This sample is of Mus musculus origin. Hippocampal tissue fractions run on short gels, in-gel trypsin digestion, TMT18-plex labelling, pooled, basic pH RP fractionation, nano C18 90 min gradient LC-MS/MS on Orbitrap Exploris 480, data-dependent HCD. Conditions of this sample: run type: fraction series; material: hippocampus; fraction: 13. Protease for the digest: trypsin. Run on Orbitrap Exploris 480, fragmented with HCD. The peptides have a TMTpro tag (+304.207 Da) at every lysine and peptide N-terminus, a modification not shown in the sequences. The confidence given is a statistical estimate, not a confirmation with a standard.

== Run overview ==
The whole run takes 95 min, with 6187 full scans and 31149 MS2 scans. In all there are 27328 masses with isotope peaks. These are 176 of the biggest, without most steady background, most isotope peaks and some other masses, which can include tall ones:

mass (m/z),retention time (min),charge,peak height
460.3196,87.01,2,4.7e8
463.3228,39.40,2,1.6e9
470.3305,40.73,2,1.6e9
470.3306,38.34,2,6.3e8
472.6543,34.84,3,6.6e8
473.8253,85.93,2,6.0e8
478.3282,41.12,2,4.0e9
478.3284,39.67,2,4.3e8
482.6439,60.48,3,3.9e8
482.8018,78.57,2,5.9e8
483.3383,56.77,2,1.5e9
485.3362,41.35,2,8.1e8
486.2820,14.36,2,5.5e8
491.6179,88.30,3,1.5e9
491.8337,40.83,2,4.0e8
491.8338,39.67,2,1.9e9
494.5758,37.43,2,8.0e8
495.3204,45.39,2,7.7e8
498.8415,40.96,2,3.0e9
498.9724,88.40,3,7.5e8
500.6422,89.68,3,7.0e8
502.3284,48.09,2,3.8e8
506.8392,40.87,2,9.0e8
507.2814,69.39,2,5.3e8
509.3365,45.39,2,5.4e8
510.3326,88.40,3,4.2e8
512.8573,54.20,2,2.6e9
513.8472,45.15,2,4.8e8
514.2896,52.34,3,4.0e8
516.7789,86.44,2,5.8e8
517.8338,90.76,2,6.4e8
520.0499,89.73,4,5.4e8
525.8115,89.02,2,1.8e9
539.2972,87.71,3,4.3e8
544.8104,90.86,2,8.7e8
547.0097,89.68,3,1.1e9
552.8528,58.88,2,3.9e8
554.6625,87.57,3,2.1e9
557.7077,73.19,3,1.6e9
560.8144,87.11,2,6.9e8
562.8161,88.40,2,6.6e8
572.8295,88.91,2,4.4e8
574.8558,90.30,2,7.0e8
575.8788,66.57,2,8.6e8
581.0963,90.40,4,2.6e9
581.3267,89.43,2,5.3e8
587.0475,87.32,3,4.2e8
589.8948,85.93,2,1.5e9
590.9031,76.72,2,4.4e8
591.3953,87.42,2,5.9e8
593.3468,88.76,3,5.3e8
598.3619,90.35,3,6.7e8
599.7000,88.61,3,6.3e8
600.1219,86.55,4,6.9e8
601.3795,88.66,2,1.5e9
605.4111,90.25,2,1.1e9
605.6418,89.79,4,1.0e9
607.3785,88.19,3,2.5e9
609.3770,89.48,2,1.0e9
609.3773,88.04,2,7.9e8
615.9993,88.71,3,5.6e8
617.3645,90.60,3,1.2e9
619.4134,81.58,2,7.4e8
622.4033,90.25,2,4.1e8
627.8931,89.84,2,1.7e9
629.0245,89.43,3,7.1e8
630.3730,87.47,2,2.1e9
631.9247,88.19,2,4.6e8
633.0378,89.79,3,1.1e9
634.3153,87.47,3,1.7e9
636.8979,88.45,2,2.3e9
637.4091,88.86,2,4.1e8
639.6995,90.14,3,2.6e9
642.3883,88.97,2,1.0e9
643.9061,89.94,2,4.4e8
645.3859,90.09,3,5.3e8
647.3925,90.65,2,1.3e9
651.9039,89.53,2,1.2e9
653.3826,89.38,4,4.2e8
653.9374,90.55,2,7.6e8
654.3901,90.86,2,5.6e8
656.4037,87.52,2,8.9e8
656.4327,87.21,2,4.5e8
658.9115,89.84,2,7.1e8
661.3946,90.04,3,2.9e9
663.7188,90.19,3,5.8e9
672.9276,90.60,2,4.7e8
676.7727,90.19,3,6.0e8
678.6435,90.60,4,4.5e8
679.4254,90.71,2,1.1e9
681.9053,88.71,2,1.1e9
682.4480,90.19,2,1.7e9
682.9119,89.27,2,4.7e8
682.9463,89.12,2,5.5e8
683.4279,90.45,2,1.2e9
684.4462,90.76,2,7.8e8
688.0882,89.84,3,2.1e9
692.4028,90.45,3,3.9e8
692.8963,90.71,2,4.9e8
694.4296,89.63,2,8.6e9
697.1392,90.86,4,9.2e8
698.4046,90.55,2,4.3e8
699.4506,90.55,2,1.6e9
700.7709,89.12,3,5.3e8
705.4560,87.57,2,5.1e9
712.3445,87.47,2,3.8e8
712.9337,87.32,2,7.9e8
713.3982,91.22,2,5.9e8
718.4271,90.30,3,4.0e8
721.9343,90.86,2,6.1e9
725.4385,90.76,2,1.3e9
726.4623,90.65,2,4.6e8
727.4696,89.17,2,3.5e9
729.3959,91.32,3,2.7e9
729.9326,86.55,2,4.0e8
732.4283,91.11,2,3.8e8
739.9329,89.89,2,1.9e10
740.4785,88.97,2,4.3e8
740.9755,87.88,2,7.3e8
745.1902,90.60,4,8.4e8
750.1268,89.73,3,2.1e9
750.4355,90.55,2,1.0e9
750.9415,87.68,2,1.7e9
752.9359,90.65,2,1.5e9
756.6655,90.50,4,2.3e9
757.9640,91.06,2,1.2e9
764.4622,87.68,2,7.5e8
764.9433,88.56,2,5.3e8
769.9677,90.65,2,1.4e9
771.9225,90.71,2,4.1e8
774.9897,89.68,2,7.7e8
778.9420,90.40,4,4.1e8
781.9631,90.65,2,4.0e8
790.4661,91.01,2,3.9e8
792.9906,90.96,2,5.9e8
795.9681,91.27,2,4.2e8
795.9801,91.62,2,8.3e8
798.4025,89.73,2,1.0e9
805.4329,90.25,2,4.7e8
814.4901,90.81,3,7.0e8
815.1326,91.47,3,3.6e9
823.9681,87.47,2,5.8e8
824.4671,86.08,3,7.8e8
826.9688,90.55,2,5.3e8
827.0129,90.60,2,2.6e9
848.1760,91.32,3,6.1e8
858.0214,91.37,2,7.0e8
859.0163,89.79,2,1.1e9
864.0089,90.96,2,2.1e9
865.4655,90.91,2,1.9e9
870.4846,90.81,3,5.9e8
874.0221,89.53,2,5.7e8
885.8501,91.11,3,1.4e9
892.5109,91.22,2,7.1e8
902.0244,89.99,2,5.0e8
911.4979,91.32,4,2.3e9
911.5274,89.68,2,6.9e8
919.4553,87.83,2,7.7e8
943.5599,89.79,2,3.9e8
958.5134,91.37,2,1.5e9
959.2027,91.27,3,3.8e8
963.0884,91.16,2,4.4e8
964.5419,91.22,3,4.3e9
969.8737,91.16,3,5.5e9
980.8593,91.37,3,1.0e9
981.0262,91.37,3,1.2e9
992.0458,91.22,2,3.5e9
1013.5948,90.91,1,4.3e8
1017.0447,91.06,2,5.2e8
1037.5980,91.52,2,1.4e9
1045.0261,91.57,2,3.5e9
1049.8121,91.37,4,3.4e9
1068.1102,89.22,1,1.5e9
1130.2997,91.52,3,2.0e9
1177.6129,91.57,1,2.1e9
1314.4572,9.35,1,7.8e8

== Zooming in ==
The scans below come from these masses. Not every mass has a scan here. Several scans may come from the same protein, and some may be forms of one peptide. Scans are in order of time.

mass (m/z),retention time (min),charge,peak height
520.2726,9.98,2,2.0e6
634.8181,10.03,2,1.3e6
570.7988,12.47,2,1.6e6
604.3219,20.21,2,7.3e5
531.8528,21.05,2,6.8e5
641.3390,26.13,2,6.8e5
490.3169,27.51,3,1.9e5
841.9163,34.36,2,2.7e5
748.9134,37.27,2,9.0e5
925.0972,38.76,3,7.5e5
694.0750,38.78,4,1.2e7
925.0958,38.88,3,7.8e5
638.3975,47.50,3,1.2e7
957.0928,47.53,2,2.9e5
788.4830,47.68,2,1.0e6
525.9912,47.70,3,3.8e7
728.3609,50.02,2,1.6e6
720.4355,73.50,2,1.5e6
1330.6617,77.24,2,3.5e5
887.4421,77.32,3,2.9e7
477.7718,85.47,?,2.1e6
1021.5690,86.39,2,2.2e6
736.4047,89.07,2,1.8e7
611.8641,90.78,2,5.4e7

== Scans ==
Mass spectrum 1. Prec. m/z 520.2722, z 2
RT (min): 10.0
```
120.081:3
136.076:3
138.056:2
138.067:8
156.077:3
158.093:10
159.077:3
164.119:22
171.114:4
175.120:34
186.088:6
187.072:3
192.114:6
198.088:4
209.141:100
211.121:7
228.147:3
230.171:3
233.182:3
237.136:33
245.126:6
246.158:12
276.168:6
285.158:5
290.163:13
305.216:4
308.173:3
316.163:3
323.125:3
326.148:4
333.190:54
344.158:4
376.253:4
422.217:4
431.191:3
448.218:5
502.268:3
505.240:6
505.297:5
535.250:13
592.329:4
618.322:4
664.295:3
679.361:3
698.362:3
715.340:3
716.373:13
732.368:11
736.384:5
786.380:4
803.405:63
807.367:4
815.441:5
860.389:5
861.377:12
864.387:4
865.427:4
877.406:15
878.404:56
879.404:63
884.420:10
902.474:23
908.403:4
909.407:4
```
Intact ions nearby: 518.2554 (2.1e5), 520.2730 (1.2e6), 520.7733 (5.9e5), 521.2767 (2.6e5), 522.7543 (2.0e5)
Best hit: AESSGER (confidence 0.90)
Source protein: Neurabin-1 (Ppp1r9a, H3BJD6)
Peak annotations:
  175.120 y1
  448.218 y4
  535.250 y5
  664.295 y6
  376.253 b1
  505.297 b2
  592.329 b3
  679.361 b4
  736.384 b5
  865.427 b6
  158.093 y1-17
  344.158 y3-17
  431.191 y4-17
  305.216 cleaved tag

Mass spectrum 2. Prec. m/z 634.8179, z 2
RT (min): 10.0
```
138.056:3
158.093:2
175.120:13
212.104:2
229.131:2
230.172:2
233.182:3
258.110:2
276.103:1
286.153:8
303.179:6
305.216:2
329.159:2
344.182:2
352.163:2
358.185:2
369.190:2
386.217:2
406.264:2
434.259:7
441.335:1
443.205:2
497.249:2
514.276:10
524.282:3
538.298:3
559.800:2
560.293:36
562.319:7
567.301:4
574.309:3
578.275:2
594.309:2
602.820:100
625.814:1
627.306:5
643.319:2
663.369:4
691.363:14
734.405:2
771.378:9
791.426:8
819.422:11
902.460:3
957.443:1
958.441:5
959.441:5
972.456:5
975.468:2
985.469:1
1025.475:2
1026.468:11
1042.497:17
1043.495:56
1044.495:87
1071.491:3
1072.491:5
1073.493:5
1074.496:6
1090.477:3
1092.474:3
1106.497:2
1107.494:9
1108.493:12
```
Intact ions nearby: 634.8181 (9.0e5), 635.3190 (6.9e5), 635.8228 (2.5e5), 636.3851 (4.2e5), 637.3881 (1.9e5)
Best hit: EQEQM[Oxidation]QR (confidence 0.90)
Source protein: Neurabin-1 (Ppp1r9a, H3BJD6)
Peak annotations:
  175.120 y1
  303.179 y2
  578.275 y4
  434.259 b1
  562.319 b2
  691.363 b3
  819.422 b4
  158.093 y1-17
  286.153 y2-17
  386.217 y3-64
  514.276 y4-64
  643.319 y5-64
  771.378 y6-64
  902.460 b5-64
  406.264 a1
  663.369 a3
  791.426 a4
  602.820 precursor-64(2+)
  625.814 precursor-18(2+)
  305.216 cleaved tag

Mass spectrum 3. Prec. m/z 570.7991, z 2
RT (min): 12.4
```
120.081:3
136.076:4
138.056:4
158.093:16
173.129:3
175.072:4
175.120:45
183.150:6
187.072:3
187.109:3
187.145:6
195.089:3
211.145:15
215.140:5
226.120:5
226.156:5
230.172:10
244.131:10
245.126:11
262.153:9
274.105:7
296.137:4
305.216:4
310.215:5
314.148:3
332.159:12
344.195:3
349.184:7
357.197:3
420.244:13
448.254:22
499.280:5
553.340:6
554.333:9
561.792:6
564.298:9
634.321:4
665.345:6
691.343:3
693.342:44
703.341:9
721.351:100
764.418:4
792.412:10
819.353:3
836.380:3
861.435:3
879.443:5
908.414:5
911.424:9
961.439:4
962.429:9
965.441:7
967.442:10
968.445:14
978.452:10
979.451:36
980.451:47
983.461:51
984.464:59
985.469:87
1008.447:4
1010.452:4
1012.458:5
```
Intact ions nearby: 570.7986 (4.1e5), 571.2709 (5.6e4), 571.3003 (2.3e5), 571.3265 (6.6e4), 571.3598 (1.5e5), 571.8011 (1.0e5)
Best hit: DSGEVSSR (confidence 0.99)
Source protein: Calcium uptake protein 1, mitochondrial (Micu1, Q8VCX5)
Peak annotations:
  175.120 y1
  262.153 y2
  349.184 y3
  448.254 y4
  634.321 y6
  721.351 y7
  420.244 b1
  564.298 b3
  693.342 b4
  792.412 b5
  879.443 b6
  158.093 y1-17
  245.126 y2-17
  332.159 y3-17
  703.341 y7-18
  861.435 b6-18
  665.345 a4
  764.418 a5
  561.792 precursor-18(2+)
  274.105 internal SGE
  305.216 cleaved tag

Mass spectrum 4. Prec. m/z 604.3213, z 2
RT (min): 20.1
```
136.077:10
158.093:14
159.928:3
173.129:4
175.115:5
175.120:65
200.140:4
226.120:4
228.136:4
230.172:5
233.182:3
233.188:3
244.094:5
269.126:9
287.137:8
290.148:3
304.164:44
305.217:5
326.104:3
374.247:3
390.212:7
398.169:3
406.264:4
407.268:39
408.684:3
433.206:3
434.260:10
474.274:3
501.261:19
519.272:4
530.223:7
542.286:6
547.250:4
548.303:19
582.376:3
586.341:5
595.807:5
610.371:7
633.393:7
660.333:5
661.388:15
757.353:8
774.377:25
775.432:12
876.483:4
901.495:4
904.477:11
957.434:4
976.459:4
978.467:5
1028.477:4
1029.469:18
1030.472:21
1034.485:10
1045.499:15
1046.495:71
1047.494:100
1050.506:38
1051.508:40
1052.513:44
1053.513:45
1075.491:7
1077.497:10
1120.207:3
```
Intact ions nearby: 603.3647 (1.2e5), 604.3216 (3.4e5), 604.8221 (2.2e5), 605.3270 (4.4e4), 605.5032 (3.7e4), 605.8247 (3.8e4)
Best hit: ENLNEER (confidence 0.99)
Source protein: UPF3 regulator of nonsense transcripts homolog B (yeast) (Upf3b, Q3ULL6)
Peak annotations:
  175.120 y1
  304.164 y2
  433.206 y3
  547.250 y4
  660.333 y5
  774.377 y6
  434.260 b1
  548.303 b2
  661.388 b3
  775.432 b4
  904.477 b5
  158.093 y1-17
  287.137 y2-17
  530.223 y4-17
  757.353 y6-17
  406.264 a1
  633.393 a3
  876.483 a5
  595.807 precursor-17(2+)
  305.217 cleaved tag

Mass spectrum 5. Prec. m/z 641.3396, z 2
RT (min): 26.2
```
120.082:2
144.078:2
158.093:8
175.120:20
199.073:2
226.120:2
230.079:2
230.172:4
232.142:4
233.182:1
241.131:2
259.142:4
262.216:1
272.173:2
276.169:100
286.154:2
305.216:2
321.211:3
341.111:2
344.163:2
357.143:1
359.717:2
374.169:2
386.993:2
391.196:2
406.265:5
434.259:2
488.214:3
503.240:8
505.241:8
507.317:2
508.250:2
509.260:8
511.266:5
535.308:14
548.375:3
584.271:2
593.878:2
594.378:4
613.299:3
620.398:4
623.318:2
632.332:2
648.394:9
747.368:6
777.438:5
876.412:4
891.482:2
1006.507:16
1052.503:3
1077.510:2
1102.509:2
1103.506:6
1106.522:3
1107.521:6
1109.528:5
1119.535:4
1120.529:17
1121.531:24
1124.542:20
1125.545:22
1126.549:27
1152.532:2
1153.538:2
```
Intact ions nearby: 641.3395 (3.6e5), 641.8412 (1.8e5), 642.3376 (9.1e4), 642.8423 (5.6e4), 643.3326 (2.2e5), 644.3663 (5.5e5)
Best hit: TEIENDTR (confidence 0.99)
Source protein: Ubiquitin carboxyl-terminal hydrolase 25 (Usp25, P57080)
Peak annotations:
  175.120 y1
  276.169 y2
  391.196 y3
  505.241 y4
  747.368 y6
  876.412 y7
  406.265 b1
  535.308 b2
  648.394 b3
  777.438 b4
  891.482 b5
  1006.507 b6
  158.093 y1-17
  259.142 y2-17
  374.169 y3-17
  488.214 y4-17
  507.317 a2
  620.398 a3
  632.332 precursor-18(2+)
  230.079 internal ND
  305.216 cleaved tag

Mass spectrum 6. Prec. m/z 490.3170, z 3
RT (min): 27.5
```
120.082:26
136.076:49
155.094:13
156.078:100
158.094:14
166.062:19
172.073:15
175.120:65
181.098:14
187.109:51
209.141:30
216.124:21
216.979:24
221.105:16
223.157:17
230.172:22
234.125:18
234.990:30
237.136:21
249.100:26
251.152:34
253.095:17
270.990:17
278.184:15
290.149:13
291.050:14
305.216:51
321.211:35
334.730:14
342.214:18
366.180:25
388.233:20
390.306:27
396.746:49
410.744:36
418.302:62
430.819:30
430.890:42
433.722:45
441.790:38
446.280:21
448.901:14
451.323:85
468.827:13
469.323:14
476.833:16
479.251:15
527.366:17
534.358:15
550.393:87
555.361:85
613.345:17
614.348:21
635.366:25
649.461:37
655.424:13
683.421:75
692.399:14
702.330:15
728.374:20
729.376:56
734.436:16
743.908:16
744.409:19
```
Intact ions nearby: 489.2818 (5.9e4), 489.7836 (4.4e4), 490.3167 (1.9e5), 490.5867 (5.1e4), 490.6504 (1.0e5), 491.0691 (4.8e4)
Best hit: LHQHVVK (confidence 0.95)
Source protein: Type 2 phosphatidylinositol 4,5-bisphosphate 4-phosphatase (Pip4p2, Q9CZX7)
Peak annotations:
  451.323 y1
  550.393 y2
  649.461 y3
  418.302 b1
  555.361 b2
  278.184 b2(2+)
  683.421 b3
  342.214 b3(2+)
  410.744 b4(2+)
  390.306 a1
  527.366 a2
  655.424 a3
  305.216 cleaved tag

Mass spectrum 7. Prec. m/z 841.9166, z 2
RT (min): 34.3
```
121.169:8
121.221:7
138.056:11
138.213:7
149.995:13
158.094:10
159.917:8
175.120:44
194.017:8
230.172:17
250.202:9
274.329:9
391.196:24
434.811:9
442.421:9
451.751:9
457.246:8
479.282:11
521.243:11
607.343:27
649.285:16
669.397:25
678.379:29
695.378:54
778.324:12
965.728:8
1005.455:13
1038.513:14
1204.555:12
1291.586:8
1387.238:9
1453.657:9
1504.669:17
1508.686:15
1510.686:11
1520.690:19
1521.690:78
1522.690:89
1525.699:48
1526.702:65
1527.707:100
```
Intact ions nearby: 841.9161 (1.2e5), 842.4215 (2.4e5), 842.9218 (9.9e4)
Best hit: SSQALNEEESER (confidence 0.99)
Source protein: Transmembrane protein 176B (Tmem176b, Q9R1Q6)
Peak annotations:
  175.120 y1
  391.196 y3
  649.285 y5
  778.324 y6
  1005.455 y8
  1204.555 y10
  1291.586 y11
  479.282 b2
  607.343 b3
  678.379 b4
  158.094 y1-17

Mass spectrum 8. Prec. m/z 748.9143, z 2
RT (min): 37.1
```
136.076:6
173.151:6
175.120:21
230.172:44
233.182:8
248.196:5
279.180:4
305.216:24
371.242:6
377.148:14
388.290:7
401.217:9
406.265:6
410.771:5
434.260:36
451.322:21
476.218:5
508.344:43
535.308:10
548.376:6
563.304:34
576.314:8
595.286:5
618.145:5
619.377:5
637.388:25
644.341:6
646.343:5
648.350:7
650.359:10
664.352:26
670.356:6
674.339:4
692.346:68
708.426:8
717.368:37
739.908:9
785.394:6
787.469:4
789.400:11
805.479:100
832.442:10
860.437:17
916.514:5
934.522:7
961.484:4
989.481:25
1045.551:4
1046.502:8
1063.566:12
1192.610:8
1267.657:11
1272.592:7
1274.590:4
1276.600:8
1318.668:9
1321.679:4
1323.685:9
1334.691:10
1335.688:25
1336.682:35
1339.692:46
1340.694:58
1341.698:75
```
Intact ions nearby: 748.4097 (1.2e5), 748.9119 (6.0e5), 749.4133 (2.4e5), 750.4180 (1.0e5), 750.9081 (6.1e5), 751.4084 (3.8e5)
Best hit: EEEPAEGK (confidence 0.99)
Source protein: Ubiquitin-conjugating enzyme E2 Q1 (Ube2q1, Q7TSS2)
Peak annotations:
  451.322 y1
  508.344 y2
  637.388 y3
  708.426 y4
  805.479 y5
  934.522 y6
  1063.566 y7
  434.260 b1
  563.304 b2
  692.346 b3
  789.400 b4
  860.437 b5
  989.481 b6
  1046.502 b7
  619.377 y3-18
  787.469 y5-18
  916.514 y6-18
  1045.551 y7-18
  674.339 b3-18
  406.265 a1
  535.308 a2
  664.352 a3
  832.442 a5
  961.484 a6
  739.908 precursor-18(2+)
  305.216 cleaved tag

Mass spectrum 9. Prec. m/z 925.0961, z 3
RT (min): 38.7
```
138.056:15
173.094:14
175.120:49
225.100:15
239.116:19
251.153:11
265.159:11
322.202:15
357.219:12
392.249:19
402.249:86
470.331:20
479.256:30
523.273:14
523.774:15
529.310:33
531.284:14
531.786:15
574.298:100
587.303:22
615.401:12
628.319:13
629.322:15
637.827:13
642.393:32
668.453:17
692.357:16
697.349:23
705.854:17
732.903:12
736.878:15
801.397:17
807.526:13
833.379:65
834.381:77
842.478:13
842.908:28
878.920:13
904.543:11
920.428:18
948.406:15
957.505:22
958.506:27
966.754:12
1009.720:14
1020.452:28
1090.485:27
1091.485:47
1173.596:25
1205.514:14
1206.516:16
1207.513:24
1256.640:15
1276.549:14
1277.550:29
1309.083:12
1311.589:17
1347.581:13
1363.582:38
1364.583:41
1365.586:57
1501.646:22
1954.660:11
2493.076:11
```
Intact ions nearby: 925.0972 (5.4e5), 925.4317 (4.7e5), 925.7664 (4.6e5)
Best hit: SHLAEDSQTHSADAADGSDGDLNR (confidence 0.99)
Source protein: Ankyrin-2 (Ank2, Q8C8R3)
Peak annotations:
  175.120 y1
  402.249 y3
  574.298 y5
  833.379 y8
  948.406 y9
  1090.485 y11
  1205.514 y12
  1276.549 y13
  1363.582 y14
  392.249 b1
  529.310 b2
  265.159 b2(2+)
  642.393 b3
  357.219 b4(2+)
  842.478 b5
  957.505 b6
  479.256 b6(2+)
  705.854 b10(2+)
  628.319 b9-18(2+)
  697.349 b10-17(2+)
  1091.485 b19-18(2+)
  225.100 internal HS
  239.116 internal TH
  251.153 internal HL
  958.506 b6 isotope
  1206.516 y12 isotope
  1207.513 y12 2nd isotope
  1364.583 y14 isotope
  1365.586 y14 2nd isotope

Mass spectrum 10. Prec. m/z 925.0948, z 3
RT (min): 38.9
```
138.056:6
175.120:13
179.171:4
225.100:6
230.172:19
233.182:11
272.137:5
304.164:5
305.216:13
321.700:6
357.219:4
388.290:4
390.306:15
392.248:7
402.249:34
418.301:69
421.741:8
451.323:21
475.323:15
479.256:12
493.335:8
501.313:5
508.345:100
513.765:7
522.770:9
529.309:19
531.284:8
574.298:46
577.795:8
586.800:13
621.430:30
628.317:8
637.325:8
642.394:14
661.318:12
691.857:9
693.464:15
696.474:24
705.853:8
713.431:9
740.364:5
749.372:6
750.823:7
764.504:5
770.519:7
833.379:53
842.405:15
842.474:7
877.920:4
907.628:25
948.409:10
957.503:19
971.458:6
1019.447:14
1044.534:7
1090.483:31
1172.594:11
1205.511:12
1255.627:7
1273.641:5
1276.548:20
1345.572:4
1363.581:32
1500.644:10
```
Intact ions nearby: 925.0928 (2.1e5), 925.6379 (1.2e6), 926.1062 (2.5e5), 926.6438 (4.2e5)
Same precursor as scan 9 and at about the same time. Recurring here: that scan's y3, y5, y8, y9, y11, y12, y13 and y14.
Best hit: SHLAEDSQTHSADAADGSDGDLNR (confidence 0.99)
Source protein: Ankyrin-2 (Ank2, Q8C8R3)
Peak annotations:
  175.120 y1
  402.249 y3
  574.298 y5
  833.379 y8
  948.409 y9
  1019.447 y10
  1090.483 y11
  1205.511 y12
  1276.548 y13
  1363.581 y14
  1500.644 y15
  750.823 y15(2+)
  392.248 b1
  529.309 b2
  642.394 b3
  321.700 b3(2+)
  713.431 b4
  357.219 b4(2+)
  842.474 b5
  421.741 b5(2+)
  957.503 b6
  479.256 b6(2+)
  1044.534 b7
  522.770 b7(2+)
  1172.594 b8
  586.800 b8(2+)
  1273.641 b9
  637.325 b9(2+)
  705.853 b10(2+)
  749.372 b11(2+)
  842.405 b13(2+)
  877.920 b14(2+)
  272.137 y2-17
  1345.572 y14-18
  513.765 b7-18(2+)
  577.795 b8-18(2+)
  1255.627 b9-18
  628.317 b9-18(2+)
  740.364 b11-18(2+)
  501.313 a2
  225.100 internal HS
  305.216 cleaved tag

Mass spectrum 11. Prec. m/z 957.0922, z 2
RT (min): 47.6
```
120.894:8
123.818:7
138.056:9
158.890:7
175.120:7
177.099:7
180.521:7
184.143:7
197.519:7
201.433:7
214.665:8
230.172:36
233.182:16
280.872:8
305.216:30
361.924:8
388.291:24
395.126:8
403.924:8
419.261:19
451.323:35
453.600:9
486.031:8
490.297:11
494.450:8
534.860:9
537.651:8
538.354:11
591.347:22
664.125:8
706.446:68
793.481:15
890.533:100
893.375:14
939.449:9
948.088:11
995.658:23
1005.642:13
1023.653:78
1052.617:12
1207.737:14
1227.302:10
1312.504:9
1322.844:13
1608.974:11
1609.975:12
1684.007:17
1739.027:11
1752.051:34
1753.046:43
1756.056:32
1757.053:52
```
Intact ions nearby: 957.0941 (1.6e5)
Best hit: NATKPSPASK (confidence 0.99)
Source protein: Sideroflexin-5 (Sfxn5, Q925N0)
Peak annotations:
  451.323 y1
  538.354 y2
  706.446 y4
  793.481 y5
  890.533 y6
  1322.844 y7
  419.261 b1
  490.297 b2
  591.347 b3
  1023.653 b4
  1207.737 b6
  1005.642 b4-18
  995.658 a4
  948.088 precursor-18(2+)
  305.216 cleaved tag

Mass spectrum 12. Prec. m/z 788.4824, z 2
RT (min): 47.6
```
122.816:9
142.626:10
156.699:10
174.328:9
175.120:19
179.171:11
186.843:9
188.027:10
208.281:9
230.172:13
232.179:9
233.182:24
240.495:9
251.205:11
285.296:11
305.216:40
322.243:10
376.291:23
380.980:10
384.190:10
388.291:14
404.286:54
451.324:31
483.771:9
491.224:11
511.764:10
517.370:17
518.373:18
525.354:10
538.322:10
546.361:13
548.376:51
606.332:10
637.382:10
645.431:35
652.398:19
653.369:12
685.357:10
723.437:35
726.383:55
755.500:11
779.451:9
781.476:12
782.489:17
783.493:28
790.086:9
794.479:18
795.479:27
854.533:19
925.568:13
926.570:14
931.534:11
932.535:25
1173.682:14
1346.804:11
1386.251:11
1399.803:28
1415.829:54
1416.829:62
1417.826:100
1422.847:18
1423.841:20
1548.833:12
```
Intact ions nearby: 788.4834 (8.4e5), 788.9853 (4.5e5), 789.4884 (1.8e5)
Best hit: VLQHAASNK (confidence 0.99)
Source protein: Ras GTPase-activating-like protein IQGAP2 (Iqgap2, Q3UQ44)
Peak annotations:
  451.324 y1
  652.398 y3
  723.437 y4
  794.479 y5
  931.534 y6
  404.286 b1
  517.370 b2
  645.431 b3
  782.489 b4
  376.291 a1
  305.216 cleaved tag

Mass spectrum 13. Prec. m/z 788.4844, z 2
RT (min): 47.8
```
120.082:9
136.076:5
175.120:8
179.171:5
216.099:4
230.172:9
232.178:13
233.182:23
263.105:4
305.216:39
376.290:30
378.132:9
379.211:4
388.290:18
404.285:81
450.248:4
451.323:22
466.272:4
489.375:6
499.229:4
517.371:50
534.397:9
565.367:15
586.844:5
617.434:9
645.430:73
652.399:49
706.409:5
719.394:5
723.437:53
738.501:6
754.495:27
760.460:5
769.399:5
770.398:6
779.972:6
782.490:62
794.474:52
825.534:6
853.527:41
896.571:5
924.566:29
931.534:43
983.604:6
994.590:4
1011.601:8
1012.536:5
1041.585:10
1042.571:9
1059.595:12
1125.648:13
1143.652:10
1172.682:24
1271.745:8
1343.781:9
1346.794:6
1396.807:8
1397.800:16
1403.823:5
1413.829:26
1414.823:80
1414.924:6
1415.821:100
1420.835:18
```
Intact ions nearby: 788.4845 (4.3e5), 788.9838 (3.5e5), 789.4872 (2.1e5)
Same precursor as scan 12 and at about the same time. Shared peaks include scan 12's b2, b3, b4, y1, y3, y4, y5 and y6.
Best hit: VLQHAASNK (confidence 0.99)
Source protein: Ras GTPase-activating-like protein IQGAP2 (Iqgap2, Q3UQ44)
Peak annotations:
  451.323 y1
  565.367 y2
  652.399 y3
  723.437 y4
  794.474 y5
  931.534 y6
  466.272 y6(2+)
  1059.595 y7
  1172.682 y8
  586.844 y8(2+)
  404.285 b1
  517.371 b2
  645.430 b3
  782.490 b4
  853.527 b5
  924.566 b6
  1011.601 b7
  1125.648 b8
  706.409 y4-17
  1041.585 y7-18
  1042.571 y7-17
  376.290 a1
  489.375 a2
  617.434 a3
  754.495 a4
  825.534 a5
  896.571 a6
  983.604 a7
  779.972 precursor-17(2+)
  379.211 internal LQH
  450.248 internal LQHA
  305.216 cleaved tag

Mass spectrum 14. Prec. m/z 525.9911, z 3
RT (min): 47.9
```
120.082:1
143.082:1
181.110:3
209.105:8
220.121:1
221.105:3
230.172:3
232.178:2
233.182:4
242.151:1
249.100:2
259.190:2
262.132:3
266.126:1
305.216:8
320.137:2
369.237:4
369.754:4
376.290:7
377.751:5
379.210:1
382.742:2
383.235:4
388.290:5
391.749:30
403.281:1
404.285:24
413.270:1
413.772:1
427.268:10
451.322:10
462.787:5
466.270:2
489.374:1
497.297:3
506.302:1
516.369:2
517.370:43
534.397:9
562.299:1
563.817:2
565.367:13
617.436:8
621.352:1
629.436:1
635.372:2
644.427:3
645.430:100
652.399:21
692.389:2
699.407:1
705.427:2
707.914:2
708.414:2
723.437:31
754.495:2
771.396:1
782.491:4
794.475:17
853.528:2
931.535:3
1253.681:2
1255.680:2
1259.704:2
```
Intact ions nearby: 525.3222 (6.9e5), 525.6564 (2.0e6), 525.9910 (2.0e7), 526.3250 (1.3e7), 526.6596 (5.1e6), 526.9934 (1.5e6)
Same neutral mass as scan 12, at another charge and at about the same time. Recurring here: that scan's b2, b3, b4, y1, y3, y4, y5 and y6.
Best hit: VLQHAASNK (confidence 0.99)
Source protein: Ras GTPase-activating-like protein IQGAP2 (Iqgap2, Q3UQ44)
Peak annotations:
  451.322 y1
  565.367 y2
  652.399 y3
  723.437 y4
  794.475 y5
  931.535 y6
  466.270 y6(2+)
  404.285 b1
  517.370 b2
  645.430 b3
  782.491 b4
  391.749 b4(2+)
  853.528 b5
  427.268 b5(2+)
  462.787 b6(2+)
  506.302 b7(2+)
  635.372 y3-17
  705.427 y4-18
  382.742 b4-18(2+)
  383.235 b4-17(2+)
  497.297 b7-18(2+)
  376.290 a1
  489.374 a2
  617.436 a3
  754.495 a4
  143.082 internal AA
  181.110 internal HA-28
  209.105 internal HA
  242.151 internal LQ
  266.126 internal QH
  379.210 internal LQH
  305.216 cleaved tag

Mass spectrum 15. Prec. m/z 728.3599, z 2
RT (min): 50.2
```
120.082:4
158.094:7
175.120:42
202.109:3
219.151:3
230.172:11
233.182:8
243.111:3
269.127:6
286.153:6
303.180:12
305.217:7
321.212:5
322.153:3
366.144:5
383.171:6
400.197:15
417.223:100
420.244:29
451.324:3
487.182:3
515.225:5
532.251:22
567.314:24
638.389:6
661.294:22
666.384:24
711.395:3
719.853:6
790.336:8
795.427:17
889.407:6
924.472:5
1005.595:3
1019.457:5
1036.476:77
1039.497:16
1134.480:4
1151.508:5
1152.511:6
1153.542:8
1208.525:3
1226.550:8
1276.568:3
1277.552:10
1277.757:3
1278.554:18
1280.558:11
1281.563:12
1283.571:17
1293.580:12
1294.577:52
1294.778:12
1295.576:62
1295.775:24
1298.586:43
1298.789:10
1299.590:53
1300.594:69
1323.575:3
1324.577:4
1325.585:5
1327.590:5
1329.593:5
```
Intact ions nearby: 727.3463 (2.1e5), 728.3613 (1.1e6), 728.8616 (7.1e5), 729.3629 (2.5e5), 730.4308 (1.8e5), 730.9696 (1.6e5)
Best hit: DFVEEDNQR (confidence 0.99)
Source protein: Ubiquitin carboxyl-terminal hydrolase 25 (Usp25, P57080)
Peak annotations:
  175.120 y1
  303.180 y2
  417.223 y3
  532.251 y4
  661.294 y5
  790.336 y6
  889.407 y7
  1036.476 y8
  420.244 b1
  567.314 b2
  666.384 b3
  795.427 b4
  924.472 b5
  1039.497 b6
  1153.542 b7
  158.094 y1-17
  286.153 y2-17
  400.197 y3-17
  515.225 y4-17
  1019.457 y8-17
  638.389 a3
  719.853 precursor-17(2+)
  243.111 internal NQ
  487.182 internal EDNQ
  120.082 imm. F
  305.217 cleaved tag

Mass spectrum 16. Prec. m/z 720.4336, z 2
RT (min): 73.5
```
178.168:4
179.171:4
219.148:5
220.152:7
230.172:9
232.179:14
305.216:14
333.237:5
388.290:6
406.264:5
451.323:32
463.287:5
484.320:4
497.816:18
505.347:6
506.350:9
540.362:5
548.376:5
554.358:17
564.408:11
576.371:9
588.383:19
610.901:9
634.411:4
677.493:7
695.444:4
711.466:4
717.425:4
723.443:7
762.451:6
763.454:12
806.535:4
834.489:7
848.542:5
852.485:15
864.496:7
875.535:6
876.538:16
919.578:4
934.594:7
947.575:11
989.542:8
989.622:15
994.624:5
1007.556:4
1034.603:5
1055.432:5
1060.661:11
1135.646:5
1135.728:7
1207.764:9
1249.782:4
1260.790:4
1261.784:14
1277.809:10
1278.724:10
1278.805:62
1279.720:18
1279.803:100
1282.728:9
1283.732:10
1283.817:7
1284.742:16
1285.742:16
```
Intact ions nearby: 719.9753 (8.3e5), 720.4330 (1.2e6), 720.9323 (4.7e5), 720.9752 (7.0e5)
Best hit: TGLFEHK (confidence 0.99)
Source protein: Ankyrin-2 (Ank2, Q8C8R3)
Peak annotations:
  451.323 y1
  588.383 y2
  717.425 y3
  864.496 y4
  1034.603 y6
  406.264 b1
  463.287 b2
  576.371 b3
  723.443 b4
  852.485 b5
  989.542 b6
  548.376 a3
  695.444 a4
  305.216 cleaved tag

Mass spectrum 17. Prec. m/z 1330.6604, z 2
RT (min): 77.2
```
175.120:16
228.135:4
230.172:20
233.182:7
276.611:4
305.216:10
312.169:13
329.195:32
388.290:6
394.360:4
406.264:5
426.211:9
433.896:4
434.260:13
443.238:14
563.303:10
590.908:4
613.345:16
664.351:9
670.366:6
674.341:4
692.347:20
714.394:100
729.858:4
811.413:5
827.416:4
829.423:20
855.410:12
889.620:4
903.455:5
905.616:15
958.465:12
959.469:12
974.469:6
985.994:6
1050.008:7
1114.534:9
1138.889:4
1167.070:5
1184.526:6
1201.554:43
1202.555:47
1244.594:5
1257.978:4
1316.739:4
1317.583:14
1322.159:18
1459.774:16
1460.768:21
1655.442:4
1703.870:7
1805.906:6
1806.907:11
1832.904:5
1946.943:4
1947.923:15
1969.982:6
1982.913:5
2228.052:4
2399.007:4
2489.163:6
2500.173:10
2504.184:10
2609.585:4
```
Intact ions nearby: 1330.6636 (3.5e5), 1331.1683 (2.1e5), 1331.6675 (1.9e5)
Best hit: EEEYGKDNEEDTGLNPGR (confidence 0.99)
Source protein: Receptor-type tyrosine-protein phosphatase zeta (Ptprz1, B9EKR1)
Peak annotations:
  175.120 y1
  329.195 y3
  443.238 y4
  613.345 y6
  714.394 y7
  829.423 y8
  958.465 y9
  1201.554 y11
  1805.906 y14
  903.455 y14(2+)
  434.260 b1
  563.303 b2
  692.347 b3
  855.410 b4
  1459.774 b7
  312.169 y3-17
  426.211 y4-17
  811.413 y8-18
  1184.526 y11-17
  674.341 b3-18
  406.264 a1
  664.351 a3
  827.416 a4
  228.135 internal LN
  305.216 cleaved tag
  959.469 y9 isotope
  1202.555 y11 isotope
  1460.768 b7 isotope
  1806.907 y14 isotope

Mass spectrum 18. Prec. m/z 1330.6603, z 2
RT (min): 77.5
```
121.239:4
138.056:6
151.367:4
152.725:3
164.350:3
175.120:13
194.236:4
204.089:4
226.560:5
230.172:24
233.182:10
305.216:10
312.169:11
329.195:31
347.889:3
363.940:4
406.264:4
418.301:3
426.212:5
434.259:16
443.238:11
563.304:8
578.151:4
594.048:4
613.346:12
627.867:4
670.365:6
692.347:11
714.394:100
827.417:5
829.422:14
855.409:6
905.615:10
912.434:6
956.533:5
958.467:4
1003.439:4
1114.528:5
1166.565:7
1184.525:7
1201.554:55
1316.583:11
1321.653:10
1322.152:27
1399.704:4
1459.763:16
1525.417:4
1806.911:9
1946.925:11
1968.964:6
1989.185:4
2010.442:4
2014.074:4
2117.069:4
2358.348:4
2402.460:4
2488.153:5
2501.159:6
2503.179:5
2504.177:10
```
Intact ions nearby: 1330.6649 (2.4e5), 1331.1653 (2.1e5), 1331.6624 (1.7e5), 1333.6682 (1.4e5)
The same precursor as scan 17 and at about the same time. Recurring here: that scan's y1, y3, y4, y6, y7, y8, y9 and y11.
Best hit: EEEYGKDNEEDTGLNPGR (confidence 0.99)
Source protein: Receptor-type tyrosine-protein phosphatase zeta (Ptprz1, B9EKR1)
Peak annotations:
  175.120 y1
  329.195 y3
  443.238 y4
  613.346 y6
  714.394 y7
  829.422 y8
  958.467 y9
  1201.554 y11
  1316.583 y12
  1968.964 y15
  434.259 b1
  563.304 b2
  692.347 b3
  855.409 b4
  912.434 b5
  1459.763 b7
  1946.925 b11
  1166.565 b15(2+)
  312.169 y3-17
  426.212 y4-17
  1184.525 y11-17
  406.264 a1
  827.417 a4
  1321.653 precursor-18(2+)
  1322.152 precursor-17(2+)
  305.216 cleaved tag

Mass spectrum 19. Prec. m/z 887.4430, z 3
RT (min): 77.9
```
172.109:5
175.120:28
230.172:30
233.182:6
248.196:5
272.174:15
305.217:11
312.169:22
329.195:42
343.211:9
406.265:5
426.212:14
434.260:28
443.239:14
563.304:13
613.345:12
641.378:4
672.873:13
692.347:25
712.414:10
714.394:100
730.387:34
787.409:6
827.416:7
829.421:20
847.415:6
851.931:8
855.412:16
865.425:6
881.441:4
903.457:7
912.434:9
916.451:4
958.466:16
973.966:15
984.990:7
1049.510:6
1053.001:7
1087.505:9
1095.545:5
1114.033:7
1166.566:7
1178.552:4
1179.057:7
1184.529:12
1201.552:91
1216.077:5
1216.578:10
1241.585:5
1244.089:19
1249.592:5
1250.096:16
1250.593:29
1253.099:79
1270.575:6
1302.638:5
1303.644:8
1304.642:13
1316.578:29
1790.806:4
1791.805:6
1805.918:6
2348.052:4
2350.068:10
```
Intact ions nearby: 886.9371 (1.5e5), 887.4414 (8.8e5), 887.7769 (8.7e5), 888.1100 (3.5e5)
The same neutral mass as scan 17, at another charge. Recurring here: that scan's y4, y6, y7, y8, y9, y11, y14 and y14(2+).
Best hit: EEEYGKDNEEDTGLNPGR (confidence 0.99)
Source protein: Receptor-type tyrosine-protein phosphatase zeta (Ptprz1, B9EKR1)
Peak annotations:
  175.120 y1
  329.195 y3
  443.239 y4
  613.345 y6
  714.394 y7
  829.421 y8
  958.466 y9
  1087.505 y10
  1201.552 y11
  1316.578 y12
  1805.918 y14
  903.457 y14(2+)
  984.990 y15(2+)
  1049.510 y16(2+)
  1114.033 y17(2+)
  434.260 b1
  563.304 b2
  692.347 b3
  855.412 b4
  912.434 b5
  672.873 b6(2+)
  730.387 b7(2+)
  787.409 b8(2+)
  851.931 b9(2+)
  916.451 b10(2+)
  973.966 b11(2+)
  1053.001 b13(2+)
  1166.566 b15(2+)
  312.169 y3-17
  426.212 y4-17
  1184.529 y11-17
  406.265 a1
  827.416 a4
  881.441 precursor-18(3+)
  305.217 cleaved tag

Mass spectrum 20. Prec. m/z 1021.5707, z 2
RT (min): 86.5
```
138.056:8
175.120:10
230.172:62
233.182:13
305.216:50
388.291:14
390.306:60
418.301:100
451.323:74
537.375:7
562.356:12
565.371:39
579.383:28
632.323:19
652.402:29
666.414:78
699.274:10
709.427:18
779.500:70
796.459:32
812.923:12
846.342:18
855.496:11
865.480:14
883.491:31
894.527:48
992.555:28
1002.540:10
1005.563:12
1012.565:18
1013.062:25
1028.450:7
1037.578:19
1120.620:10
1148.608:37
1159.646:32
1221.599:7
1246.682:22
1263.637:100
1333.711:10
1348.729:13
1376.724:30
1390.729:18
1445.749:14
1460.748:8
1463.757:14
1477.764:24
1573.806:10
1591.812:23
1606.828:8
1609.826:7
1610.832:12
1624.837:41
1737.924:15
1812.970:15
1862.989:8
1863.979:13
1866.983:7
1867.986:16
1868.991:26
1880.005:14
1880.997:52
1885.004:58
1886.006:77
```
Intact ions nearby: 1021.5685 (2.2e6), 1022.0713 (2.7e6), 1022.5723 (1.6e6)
Best hit: IFSGSSHQDLSQK (confidence 0.50) / LFSGSSHQDLSQK (confidence 0.50)
Source protein: Ribose-phosphate pyrophosphokinase 1 (Prps1, Q9D7G0)
Peak annotations (top candidate):
  451.323 y1
  579.383 y2
  666.414 y3
  779.500 y4
  894.527 y5
  1159.646 y7
  1246.682 y8
  1333.711 y9
  1390.729 y10
  1477.764 y11
  1624.837 y12
  812.923 y12(2+)
  418.301 b1
  565.371 b2
  652.402 b3
  709.427 b4
  796.459 b5
  883.491 b6
  1148.608 b8
  1263.637 b9
  632.323 b9(2+)
  1376.724 b10
  1463.757 b11
  1591.812 b12
  562.356 y2-17
  1005.563 y6-17
  1460.748 y11-17
  1606.828 y12-18
  865.480 b6-18
  1002.540 b7-18
  1445.749 b11-18
  1573.806 b12-18
  390.306 a1
  537.375 a2
  855.496 a6
  1120.620 a8
  1348.729 a10
  1012.565 precursor-18(2+)
  1013.062 precursor-17(2+)
  305.216 cleaved tag

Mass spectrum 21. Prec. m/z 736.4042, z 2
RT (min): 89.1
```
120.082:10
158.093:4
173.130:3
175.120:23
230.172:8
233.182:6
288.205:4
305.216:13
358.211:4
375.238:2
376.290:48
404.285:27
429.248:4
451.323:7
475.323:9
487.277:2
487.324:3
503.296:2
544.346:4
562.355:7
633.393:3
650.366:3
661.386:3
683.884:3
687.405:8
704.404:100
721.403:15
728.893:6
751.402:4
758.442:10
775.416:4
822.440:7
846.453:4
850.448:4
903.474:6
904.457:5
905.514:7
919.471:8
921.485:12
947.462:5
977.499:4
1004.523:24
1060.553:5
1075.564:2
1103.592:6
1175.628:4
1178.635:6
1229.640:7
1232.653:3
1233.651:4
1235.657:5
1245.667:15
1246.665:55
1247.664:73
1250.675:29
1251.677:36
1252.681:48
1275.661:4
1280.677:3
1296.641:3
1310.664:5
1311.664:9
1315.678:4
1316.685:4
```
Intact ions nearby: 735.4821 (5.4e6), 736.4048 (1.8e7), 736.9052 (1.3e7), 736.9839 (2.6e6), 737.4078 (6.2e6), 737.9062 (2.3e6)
Best hit: VM[Oxidation]AEAFQSLR (confidence 0.99)
Source protein: Glutamate receptor 1 (Gria1, P23818)
Peak annotations:
  175.120 y1
  288.205 y2
  375.238 y3
  503.296 y4
  650.366 y5
  721.403 y6
  850.448 y7
  921.485 y8
  404.285 b1
  751.402 b4
  822.440 b5
  158.093 y1-17
  358.211 y3-17
  903.474 y8-18
  904.457 y8-17
  1004.523 y9-64
  487.324 b2-64
  687.405 b4-64
  758.442 b5-64
  905.514 b6-64
  376.290 a1
  704.404 precursor-64(2+)
  120.082 imm. F
  305.216 cleaved tag

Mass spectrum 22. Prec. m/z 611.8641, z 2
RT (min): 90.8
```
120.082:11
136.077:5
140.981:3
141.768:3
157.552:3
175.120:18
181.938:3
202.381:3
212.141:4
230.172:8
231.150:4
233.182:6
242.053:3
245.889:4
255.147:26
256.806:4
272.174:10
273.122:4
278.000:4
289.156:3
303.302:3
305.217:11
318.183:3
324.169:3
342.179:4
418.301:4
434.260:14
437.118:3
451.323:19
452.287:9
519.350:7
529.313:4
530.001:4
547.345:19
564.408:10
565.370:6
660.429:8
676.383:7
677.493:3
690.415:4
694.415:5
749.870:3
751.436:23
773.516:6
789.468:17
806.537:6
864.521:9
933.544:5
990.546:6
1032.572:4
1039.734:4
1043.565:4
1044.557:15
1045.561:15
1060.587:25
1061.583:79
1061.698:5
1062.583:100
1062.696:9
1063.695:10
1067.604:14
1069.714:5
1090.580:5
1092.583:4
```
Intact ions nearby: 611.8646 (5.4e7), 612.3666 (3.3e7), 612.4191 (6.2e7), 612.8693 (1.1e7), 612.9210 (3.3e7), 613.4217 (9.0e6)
Best hit: ELFGLSPR (confidence 0.99)
Source protein: MKIAA1400 protein (Pcdh10, Q80TE2)
Peak annotations:
  175.120 y1
  272.174 y2
  529.313 y5
  676.383 y6
  789.468 y7
  434.260 b1
  547.345 b2
  694.415 b3
  751.436 b4
  864.521 b5
  255.147 y2-17
  342.179 y3-17
  933.544 b6-18
  519.350 a2
  318.183 internal LFG
  120.082 imm. F
  305.217 cleaved tag

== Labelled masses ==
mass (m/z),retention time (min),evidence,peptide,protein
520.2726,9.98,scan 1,AESSGER,Ppp1r9a
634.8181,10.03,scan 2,EQEQM[Oxidation]QR,Ppp1r9a
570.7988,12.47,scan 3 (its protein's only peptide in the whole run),DSGEVSSR,Micu1 (rests on one peptide)
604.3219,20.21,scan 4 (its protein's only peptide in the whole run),ENLNEER,Upf3b (rests on one peptide)
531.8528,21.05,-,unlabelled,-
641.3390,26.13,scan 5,TEIENDTR,Usp25
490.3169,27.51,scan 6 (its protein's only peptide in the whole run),LHQHVVK,Pip4p2 (rests on one peptide)
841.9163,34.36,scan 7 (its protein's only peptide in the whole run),SSQALNEEESER,Tmem176b (rests on one peptide)
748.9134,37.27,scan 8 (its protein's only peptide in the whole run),EEEPAEGK,Ube2q1 (rests on one peptide)
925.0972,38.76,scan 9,SHLAEDSQTHSADAADGSDGDLNR,Ank2
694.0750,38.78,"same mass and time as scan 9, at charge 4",SHLAEDSQTHSADAADGSDGDLNR,Ank2
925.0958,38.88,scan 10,SHLAEDSQTHSADAADGSDGDLNR,Ank2
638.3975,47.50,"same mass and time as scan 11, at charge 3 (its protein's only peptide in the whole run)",NATKPSPASK,Sfxn5 (rests on one peptide)
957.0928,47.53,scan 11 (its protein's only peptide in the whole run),NATKPSPASK,Sfxn5 (rests on one peptide)
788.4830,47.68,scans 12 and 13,VLQHAASNK,Iqgap2
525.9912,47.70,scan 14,VLQHAASNK,Iqgap2
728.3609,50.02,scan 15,DFVEEDNQR,Usp25
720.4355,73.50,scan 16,TGLFEHK,Ank2
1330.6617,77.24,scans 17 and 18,EEEYGKDNEEDTGLNPGR,Ptprz1
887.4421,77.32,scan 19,EEEYGKDNEEDTGLNPGR,Ptprz1
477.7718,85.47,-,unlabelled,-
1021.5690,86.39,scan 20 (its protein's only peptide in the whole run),IFSGSSHQDLSQK (I or L uncertain),Prps1 (rests on one peptide)
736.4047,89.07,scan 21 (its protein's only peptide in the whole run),VM[Oxidation]AEAFQSLR,Gria1 (rests on one peptide)
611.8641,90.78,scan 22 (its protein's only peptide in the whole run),ELFGLSPR,Pcdh10 (rests on one peptide)

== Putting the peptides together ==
- Scans 1 and 2: 2 peptides of Neurabin-1 (Ppp1r9a, H3BJD6). These scans cover residues 4-10 and 1271-1277 of its 1292 residues.
- Scans 5 and 15: 2 peptides of Ubiquitin carboxyl-terminal hydrolase 25 (Usp25, P57080). These scans cover residues 558-565 and 688-696 of its 1055 residues.
- Scans 9, 10 and 16: 2 peptides of Ankyrin-2 (Ank2, Q8C8R3). These scans cover residues 1968-1974 and 2701-2724 of its 3898 residues.